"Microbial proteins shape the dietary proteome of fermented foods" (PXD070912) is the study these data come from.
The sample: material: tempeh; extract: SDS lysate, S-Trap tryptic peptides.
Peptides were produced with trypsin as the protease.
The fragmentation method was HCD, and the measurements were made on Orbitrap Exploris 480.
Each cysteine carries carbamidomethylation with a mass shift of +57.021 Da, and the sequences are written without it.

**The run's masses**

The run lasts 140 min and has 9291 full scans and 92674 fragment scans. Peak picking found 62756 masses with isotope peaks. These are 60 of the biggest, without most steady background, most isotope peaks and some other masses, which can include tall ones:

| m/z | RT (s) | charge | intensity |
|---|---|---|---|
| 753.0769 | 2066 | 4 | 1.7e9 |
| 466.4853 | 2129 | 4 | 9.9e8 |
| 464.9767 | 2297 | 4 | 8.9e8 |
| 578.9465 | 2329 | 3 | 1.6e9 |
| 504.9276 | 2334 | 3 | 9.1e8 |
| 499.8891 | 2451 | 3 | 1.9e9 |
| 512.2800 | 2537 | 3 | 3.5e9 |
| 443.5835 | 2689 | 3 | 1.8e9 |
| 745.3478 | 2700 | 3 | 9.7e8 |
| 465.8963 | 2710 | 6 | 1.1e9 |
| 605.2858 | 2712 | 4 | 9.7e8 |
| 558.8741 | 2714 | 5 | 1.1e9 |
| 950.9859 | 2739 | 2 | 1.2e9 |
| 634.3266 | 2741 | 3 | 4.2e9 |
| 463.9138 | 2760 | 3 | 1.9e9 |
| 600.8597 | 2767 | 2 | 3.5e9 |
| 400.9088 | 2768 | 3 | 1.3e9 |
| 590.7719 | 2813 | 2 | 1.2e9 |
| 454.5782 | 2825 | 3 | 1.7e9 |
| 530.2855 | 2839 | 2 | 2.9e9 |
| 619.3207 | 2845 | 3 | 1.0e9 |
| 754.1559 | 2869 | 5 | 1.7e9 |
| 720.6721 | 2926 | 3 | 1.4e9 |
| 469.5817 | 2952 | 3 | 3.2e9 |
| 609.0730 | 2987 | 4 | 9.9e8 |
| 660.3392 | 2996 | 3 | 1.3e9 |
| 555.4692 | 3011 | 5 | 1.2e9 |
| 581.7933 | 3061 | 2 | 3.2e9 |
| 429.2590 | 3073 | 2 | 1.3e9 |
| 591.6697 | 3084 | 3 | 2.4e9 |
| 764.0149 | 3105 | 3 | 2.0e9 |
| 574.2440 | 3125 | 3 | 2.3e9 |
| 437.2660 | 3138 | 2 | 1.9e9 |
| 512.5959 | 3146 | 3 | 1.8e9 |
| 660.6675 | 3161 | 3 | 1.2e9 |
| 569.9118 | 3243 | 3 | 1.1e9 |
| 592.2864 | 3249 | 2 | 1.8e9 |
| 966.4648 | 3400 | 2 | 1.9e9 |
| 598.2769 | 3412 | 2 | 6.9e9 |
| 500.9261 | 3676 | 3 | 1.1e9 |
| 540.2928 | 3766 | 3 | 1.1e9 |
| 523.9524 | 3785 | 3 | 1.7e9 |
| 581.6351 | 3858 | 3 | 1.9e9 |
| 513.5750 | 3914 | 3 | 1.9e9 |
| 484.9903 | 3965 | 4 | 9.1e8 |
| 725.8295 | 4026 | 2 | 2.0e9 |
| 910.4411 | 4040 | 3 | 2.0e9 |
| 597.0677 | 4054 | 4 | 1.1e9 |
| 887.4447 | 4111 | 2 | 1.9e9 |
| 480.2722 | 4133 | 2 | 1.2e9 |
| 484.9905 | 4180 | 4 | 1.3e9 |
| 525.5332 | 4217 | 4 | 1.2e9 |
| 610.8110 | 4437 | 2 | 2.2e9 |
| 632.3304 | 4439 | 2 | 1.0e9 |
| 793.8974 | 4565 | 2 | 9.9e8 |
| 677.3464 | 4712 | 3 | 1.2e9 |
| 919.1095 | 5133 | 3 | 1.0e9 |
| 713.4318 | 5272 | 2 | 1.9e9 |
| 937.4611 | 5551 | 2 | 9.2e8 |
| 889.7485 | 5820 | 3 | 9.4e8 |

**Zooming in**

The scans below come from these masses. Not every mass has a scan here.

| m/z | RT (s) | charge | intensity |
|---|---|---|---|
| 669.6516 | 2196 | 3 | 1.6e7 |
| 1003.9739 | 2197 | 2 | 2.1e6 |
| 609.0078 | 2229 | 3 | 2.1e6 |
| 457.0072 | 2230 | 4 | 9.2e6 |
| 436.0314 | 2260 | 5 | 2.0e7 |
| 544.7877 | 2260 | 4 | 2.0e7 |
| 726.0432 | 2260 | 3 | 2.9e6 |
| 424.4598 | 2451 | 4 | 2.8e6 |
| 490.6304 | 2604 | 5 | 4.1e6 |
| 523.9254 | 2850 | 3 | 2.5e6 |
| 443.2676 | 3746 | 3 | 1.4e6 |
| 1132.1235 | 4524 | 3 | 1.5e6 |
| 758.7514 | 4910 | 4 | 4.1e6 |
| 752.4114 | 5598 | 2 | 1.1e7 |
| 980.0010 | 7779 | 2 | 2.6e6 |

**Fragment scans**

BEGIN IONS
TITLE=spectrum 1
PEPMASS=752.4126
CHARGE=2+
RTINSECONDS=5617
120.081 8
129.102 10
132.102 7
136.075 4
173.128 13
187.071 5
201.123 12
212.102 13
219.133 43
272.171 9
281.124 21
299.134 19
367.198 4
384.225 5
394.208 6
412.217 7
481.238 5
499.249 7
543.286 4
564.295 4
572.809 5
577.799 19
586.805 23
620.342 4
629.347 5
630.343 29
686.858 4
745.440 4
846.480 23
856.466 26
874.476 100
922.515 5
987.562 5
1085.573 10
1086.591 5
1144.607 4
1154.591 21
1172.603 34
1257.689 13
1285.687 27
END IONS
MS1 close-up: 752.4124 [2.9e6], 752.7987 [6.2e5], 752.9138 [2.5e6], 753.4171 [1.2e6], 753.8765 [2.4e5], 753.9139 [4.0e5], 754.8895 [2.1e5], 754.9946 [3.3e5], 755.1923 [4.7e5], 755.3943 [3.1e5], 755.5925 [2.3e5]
Ions assigned: y1 = 132.102 | y2 = 219.133 | y6 = 630.343 | b2 = 187.071 | b8 = 874.476 | b10 = 1085.573 | b10++ = 543.286 | b11 = 1172.603 | b11++ = 586.805 | b12 = 1285.687 | b13++ = 686.858 | y2-H2O = 201.123 | y10-NH3 = 1086.591 | b8-H2O = 856.466 | b11-H2O = 1154.591 | b11-H2O++ = 577.799 | a8 = 846.480 | a11 = 1144.607 | a12 = 1257.689 | internal-PN = 212.102 | internal-PNS-H2O = 281.124 | internal-PNS = 299.134 | internal-IPNS = 412.217 | internal-PNSIS = 499.249 | Imm-F = 120.081
Proposed peptides: {"EGLTFRGIPNSISI": 0.90}

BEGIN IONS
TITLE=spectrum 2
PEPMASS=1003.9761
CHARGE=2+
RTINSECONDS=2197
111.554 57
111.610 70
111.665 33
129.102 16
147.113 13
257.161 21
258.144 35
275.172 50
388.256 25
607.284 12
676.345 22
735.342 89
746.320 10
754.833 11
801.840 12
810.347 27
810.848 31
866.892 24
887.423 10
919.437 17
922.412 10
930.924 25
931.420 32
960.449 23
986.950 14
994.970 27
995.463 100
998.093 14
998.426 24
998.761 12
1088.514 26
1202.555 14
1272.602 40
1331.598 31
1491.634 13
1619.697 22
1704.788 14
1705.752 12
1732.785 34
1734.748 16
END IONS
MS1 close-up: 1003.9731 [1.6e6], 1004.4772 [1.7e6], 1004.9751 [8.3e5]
Ions assigned: y1 = 147.113 | y2 = 275.172 | y3 = 388.256 | y5 = 676.345 | y7 = 919.437 | y10 = 1272.602 | b5 = 607.284 | b6 = 735.342 | b8 = 960.449 | b9 = 1088.514 | b10 = 1202.555 | b11 = 1331.598 | b12 = 1491.634 | b12++ = 746.320 | b13 = 1619.697 | b13++ = 810.347 | b14 = 1732.785 | b14++ = 866.892 | b15++ = 930.924 | y1-H2O = 129.102 | y2-H2O = 257.161 | y2-NH3 = 258.144 | b13-NH3++ = 801.840 | b15-NH3++ = 922.412 | a14 = 1704.788 | prec-H2O++ = 994.970 | prec-NH3++ = 995.463 | b13++ iso1 = 810.848 | b15++ iso1 = 931.420
Proposed peptides: {"FSSREQPQQNECQIQK": 0.99}

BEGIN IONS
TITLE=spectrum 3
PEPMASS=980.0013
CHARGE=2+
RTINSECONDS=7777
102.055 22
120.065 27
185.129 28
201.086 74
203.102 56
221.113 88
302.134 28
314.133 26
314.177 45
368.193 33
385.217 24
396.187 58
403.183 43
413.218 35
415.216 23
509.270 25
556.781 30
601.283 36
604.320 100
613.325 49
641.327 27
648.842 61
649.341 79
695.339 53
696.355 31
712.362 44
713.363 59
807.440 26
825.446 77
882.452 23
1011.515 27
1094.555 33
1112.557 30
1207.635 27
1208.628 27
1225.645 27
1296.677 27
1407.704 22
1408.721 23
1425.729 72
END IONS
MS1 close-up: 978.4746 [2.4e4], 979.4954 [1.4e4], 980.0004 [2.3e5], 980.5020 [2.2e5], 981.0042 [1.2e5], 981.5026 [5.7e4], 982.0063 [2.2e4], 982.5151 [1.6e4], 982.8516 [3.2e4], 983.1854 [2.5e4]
Ions assigned: y1 = 120.065 | y2 = 221.113 | b5 = 413.218 | b7 = 641.327 | b8 = 712.362 | b9 = 825.446 | b11 = 1011.515 | b12 = 1112.557 | b13 = 1225.645 | b14 = 1296.677 | b15 = 1425.729 | y1-H2O = 102.055 | y2-H2O = 203.102 | y4-H2O = 403.183 | b5-NH3 = 396.187 | b6-NH3 = 509.270 | b8-NH3 = 695.339 | b9-H2O = 807.440 | b12-H2O = 1094.555 | b13-H2O = 1207.635 | b13-NH3 = 1208.628 | b15-H2O = 1407.704 | a5 = 385.217 | internal-AI = 185.129 | internal-AE = 201.086 | internal-AET = 302.134 | internal-ETIA = 415.216
Proposed peptides: {"QAGGVLDAIGETIAEIAETT": 0.99}

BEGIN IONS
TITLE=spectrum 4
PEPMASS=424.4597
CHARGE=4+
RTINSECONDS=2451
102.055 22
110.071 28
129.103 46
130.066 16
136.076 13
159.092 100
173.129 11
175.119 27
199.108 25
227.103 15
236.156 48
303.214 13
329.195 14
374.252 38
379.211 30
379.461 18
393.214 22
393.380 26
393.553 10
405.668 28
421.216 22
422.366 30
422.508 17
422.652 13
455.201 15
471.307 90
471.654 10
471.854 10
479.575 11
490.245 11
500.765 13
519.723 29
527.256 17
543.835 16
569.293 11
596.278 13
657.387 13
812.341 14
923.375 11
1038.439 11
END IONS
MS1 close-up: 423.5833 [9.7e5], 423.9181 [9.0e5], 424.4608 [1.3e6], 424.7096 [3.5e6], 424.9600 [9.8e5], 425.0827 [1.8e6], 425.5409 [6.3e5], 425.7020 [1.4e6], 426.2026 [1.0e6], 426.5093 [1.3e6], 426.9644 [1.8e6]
Ions assigned: y1 = 175.119 | y2 = 303.214 | y3 = 374.252 | y4 = 471.307 | y4++ = 236.156 | y5 = 657.387 | y5++ = 329.195 | y8++ = 500.765 | y9++ = 569.293 | y12+++ = 490.245 | b2 = 227.103 | b7++ = 405.668 | b8++ = 455.201 | b9 = 1038.439 | b9++ = 519.723 | a2 = 199.108 | Imm-E = 102.055 | Imm-H = 110.071 | Imm-W = 159.092
Proposed peptides: {"PETETHDVEWPAKR": 0.99}

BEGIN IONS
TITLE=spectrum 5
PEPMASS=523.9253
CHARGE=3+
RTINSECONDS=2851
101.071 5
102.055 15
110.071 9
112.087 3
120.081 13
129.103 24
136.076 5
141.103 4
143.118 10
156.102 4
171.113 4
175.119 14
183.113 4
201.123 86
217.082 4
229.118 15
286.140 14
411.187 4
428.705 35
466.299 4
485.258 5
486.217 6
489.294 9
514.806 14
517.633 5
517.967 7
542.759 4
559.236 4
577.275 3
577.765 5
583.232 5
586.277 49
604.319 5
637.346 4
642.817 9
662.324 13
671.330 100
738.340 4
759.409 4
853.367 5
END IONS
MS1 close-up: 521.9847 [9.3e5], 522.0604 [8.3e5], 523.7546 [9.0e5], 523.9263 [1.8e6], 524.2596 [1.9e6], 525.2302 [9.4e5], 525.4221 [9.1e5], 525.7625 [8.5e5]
Ions assigned: y1 = 175.119 | y4 = 489.294 | y5 = 604.319 | y7++ = 428.705 | y8++ = 486.217 | y9++ = 542.759 | y10++ = 586.277 | y11++ = 642.817 | y12++ = 671.330 | b2 = 229.118 | b3 = 286.140 | y10-H2O++ = 577.275 | y10-NH3++ = 577.765 | y12-H2O++ = 662.324 | a2 = 201.123 | internal-IG-CO = 143.118 | internal-IG = 171.113 | Imm-H = 110.071 | Imm-R-NH3 = 112.087
Proposed peptides: {"DIGISIDHDDGTRR": 0.99}

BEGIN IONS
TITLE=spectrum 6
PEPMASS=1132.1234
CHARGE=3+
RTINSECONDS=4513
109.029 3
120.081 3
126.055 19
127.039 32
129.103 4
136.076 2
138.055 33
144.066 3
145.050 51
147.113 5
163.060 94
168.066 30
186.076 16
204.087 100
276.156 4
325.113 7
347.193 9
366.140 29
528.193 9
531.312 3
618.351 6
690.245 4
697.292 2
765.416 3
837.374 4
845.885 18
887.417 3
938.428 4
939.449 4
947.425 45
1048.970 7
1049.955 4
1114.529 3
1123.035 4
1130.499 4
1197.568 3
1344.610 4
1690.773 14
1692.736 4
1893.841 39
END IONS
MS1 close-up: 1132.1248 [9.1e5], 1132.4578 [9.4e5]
Ions assigned: y1 = 147.113 | y2 = 276.156 | y3 = 347.193 | y5 = 531.312 | y6 = 618.351 | y7 = 765.416 | y1-H2O = 129.103 | ox HexNAc fragment = 138.055 | ox HexNAc fragment = 144.066 | ox HexNAc-2H2O = 168.066 | ox HexNAc-H2O = 186.076 | ox HexNAc = 204.087 | ox HexHexNAc = 366.140 | ox Hex2HexNAc = 528.193 | Y0++ = 845.885 | Y1++ = 947.425 | Y2++ = 1048.970 | Y0 = 1690.773 | Y1 = 1893.841 | Imm-F = 120.081
Proposed peptides: {"FSGEEFDN(+1702.58)FSALAEK isolated at M+1": 0.90}

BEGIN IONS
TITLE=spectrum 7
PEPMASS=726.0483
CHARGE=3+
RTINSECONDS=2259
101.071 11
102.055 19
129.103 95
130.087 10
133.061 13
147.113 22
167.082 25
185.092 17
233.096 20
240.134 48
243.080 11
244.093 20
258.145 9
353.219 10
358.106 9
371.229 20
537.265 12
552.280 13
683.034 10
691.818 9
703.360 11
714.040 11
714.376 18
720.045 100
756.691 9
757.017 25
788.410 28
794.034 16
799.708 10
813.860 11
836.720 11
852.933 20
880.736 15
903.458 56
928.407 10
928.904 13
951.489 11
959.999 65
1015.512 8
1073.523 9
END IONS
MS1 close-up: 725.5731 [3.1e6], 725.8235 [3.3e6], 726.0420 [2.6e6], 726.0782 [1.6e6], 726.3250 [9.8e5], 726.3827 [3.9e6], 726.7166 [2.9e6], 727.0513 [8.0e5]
Ions assigned: y1 = 147.113 | y9 = 1073.523 | y9++ = 537.265 | y12++ = 703.360 | y14++ = 788.410 | y15++ = 852.933 | y16++ = 903.458 | y17++ = 959.999 | y18+++ = 683.034 | b2 = 258.145 | b3 = 371.229 | b18++ = 1015.512 | y1-H2O = 129.103 | y1-NH3 = 130.087 | y17-NH3++ = 951.489 | b2-H2O = 240.134 | b3-H2O = 353.219 | a1 = 102.055 | prec-H2O+++ = 720.045 | internal-DQ = 244.093 | Imm-Q = 101.071
Proposed peptides: {"EKLTEGLGFKHDQESTTKK": 0.90}

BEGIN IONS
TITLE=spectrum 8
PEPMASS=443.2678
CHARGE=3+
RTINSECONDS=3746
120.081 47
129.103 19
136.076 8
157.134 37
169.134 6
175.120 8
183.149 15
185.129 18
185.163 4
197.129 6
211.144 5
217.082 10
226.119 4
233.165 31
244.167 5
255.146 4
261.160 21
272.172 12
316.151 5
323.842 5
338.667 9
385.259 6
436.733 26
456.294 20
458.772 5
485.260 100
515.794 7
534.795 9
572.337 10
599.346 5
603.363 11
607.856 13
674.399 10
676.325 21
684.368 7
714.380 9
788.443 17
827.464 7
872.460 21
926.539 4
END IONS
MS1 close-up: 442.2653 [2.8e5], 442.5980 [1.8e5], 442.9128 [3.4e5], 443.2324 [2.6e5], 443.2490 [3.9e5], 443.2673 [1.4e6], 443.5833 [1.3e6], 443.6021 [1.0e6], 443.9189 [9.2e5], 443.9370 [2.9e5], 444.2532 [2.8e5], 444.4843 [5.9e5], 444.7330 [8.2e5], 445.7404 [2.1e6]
Ions assigned: y1 = 175.120 | y2 = 272.172 | y3 = 385.259 | y4 = 456.294 | y5 = 603.363 | y6 = 674.399 | y7 = 788.443 | y8++ = 458.772 | y9++ = 515.794 | y10++ = 572.337 | y11++ = 607.856 | b2 = 185.129 | y2-NH3 = 255.146 | y11-NH3++ = 599.346 | a2 = 157.134 | Imm-F = 120.081
Proposed peptides: {"LALNKNAFALPR": 0.99}

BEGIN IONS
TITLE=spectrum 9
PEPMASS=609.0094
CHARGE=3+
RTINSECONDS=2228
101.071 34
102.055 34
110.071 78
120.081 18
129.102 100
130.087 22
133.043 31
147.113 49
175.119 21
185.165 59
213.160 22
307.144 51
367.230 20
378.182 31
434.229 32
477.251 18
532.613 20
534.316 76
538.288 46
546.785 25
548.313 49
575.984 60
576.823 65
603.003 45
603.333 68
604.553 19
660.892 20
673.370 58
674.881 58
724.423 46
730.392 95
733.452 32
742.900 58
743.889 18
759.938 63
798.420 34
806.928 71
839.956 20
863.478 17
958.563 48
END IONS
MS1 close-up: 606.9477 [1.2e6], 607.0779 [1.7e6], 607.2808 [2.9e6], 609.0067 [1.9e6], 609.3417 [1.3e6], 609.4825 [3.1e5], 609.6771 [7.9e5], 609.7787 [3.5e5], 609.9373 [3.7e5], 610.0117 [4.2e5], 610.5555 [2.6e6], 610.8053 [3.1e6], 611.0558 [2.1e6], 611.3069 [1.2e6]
Ions assigned: y1 = 147.113 | y2 = 307.144 | y3 = 378.182 | y4 = 477.251 | y6 = 673.370 | y7 = 730.392 | y8++ = 434.229 | y11++ = 546.785 | y14++ = 742.900 | y15++ = 806.928 | y15+++ = 538.288 | y16++ = 863.478 | y16+++ = 575.984 | b2 = 213.160 | b6 = 733.452 | b6++ = 367.230 | b9 = 958.563 | b10++ = 548.313 | b11++ = 576.823 | b13++ = 674.881 | b14++ = 724.423 | b15++ = 759.938 | b16++ = 839.956 | y1-H2O = 129.102 | y1-NH3 = 130.087 | y15-NH3++ = 798.420 | a2 = 185.165 | prec-H2O+++ = 603.003 | prec-NH3+++ = 603.333 | Imm-Q = 101.071 | Imm-H = 110.071 | Imm-C(cam) = 133.043
Proposed peptides: {"VLQHRVPAGHGPVVACK": 0.99}

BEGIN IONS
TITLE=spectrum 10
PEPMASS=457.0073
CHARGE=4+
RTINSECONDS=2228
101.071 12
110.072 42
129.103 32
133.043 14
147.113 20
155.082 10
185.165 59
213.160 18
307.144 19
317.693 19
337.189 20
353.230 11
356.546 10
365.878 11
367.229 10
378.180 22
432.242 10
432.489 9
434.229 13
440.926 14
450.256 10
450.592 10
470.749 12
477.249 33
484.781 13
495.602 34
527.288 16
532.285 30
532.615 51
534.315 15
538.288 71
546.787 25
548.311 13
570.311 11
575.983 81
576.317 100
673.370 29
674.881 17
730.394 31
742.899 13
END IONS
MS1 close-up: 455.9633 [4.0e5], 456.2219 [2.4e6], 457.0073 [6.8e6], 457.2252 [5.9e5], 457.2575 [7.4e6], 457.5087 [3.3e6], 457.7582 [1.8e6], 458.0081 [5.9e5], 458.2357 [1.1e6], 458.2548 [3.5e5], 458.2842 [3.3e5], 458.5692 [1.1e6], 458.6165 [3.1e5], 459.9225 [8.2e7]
Same neutral mass as scan 9, in a different charge state and at about the same time. The peaks in common include that scan's y4, y6, y7, y8++, y11++, y14++, y15+++ and y16+++.
Ions assigned: y1 = 147.113 | y2 = 307.144 | y3 = 378.180 | y4 = 477.249 | y5 = 576.317 | y6 = 673.370 | y6++ = 337.189 | y7 = 730.394 | y8++ = 434.229 | y11++ = 546.787 | y14++ = 742.899 | y14+++ = 495.602 | y15+++ = 538.288 | y16+++ = 575.983 | y16++++ = 432.242 | b2 = 213.160 | b5++ = 317.693 | b6++ = 367.229 | b10++ = 548.311 | b10+++ = 365.878 | b13++ = 674.881 | b13+++ = 450.256 | y1-H2O = 129.103 | a2 = 185.165 | internal-GP = 155.082 | internal-RVP = 353.230 | Imm-Q = 101.071 | Imm-H = 110.072 | Imm-C(cam) = 133.043 | y16++++ iso1 = 432.489 | b13+++ iso1 = 450.592
Proposed peptides: {"VLQHRVPAGHGPVVACK": 0.99}

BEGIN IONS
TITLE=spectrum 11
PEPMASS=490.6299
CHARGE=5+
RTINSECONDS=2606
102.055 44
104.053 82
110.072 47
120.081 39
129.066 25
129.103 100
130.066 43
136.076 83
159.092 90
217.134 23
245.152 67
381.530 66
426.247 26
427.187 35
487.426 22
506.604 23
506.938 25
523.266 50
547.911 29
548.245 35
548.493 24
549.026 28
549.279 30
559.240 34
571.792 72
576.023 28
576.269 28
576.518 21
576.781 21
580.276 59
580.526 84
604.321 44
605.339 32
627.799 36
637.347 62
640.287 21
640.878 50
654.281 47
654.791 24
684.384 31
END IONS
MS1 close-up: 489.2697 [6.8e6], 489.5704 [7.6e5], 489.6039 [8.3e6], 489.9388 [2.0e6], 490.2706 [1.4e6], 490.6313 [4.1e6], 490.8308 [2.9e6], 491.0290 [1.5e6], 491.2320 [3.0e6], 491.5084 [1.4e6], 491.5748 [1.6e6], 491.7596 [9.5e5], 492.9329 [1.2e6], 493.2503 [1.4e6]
Ions assigned: y3++ = 245.152 | y4 = 604.321 | y8++ = 523.266 | y9++ = 571.792 | y9+++ = 381.530 | y13+++ = 547.911 | b10++ = 654.281 | y1-H2O = 129.103 | Imm-E = 102.055 | Imm-M = 104.053 | Imm-H = 110.072 | Imm-Y = 136.076 | Imm-W = 159.092 | y13+++ iso1 = 548.245
Proposed peptides: {"MKKEQYSCDHPPASWDWRK": 0.90}

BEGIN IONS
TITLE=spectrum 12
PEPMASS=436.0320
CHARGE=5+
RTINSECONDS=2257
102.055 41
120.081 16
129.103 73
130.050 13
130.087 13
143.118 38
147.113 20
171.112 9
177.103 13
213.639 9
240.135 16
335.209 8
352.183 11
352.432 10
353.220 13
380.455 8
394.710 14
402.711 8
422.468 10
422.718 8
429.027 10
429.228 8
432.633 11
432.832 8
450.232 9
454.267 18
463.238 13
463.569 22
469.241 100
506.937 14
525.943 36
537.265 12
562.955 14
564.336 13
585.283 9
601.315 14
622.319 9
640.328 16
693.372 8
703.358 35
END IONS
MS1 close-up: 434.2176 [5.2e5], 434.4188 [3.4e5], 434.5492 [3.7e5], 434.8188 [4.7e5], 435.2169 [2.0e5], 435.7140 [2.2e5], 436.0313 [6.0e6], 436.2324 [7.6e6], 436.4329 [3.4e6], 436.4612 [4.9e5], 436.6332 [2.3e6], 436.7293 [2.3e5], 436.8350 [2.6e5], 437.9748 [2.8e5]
Same neutral mass as scan 7, at another charge and at about the same time. Shared peaks include that scan's y1, y9++ and y12++.
Ions assigned: y1 = 147.113 | y5 = 564.336 | y6 = 693.372 | y9++ = 537.265 | y11+++ = 450.232 | y12++ = 703.358 | y12+++ = 469.241 | y13+++ = 506.937 | y14+++ = 525.943 | y17+++ = 640.328 | b5 = 601.315 | y1-H2O = 129.103 | y1-NH3 = 130.087 | y7-NH3++ = 402.711 | b2-H2O = 240.135 | b3-H2O = 353.220 | b4-H2O = 454.267 | a1 = 102.055 | internal-GL-CO = 143.118 | internal-GL = 171.112 | Imm-F = 120.081
Proposed peptides: {"EKLTEGLGFKHDQESTTKK": 0.99}

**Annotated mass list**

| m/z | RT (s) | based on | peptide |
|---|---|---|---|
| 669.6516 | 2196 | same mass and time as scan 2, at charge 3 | FSSREQPQQNECQIQK |
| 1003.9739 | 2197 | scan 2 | FSSREQPQQNECQIQK |
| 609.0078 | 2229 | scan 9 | VLQHRVPAGHGPVVACK |
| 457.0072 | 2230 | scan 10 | VLQHRVPAGHGPVVACK |
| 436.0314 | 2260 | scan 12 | EKLTEGLGFKHDQESTTKK |
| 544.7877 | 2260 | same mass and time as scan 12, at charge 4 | EKLTEGLGFKHDQESTTKK |
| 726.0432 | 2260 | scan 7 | EKLTEGLGFKHDQESTTKK |
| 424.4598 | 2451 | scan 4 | PETETHDVEWPAKR |
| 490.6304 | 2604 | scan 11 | MKKEQYSCDHPPASWDWRK |
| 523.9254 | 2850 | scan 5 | DIGISIDHDDGTRR |
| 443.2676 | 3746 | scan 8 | LALNKNAFALPR |
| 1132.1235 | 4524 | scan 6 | FSGEEFDN(+1702.58)FSALAEK isolated at M+1 |
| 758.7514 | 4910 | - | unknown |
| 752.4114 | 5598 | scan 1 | EGLTFRGIPNSISI |
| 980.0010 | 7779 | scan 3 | QAGGVLDAIGETIAEIAETT |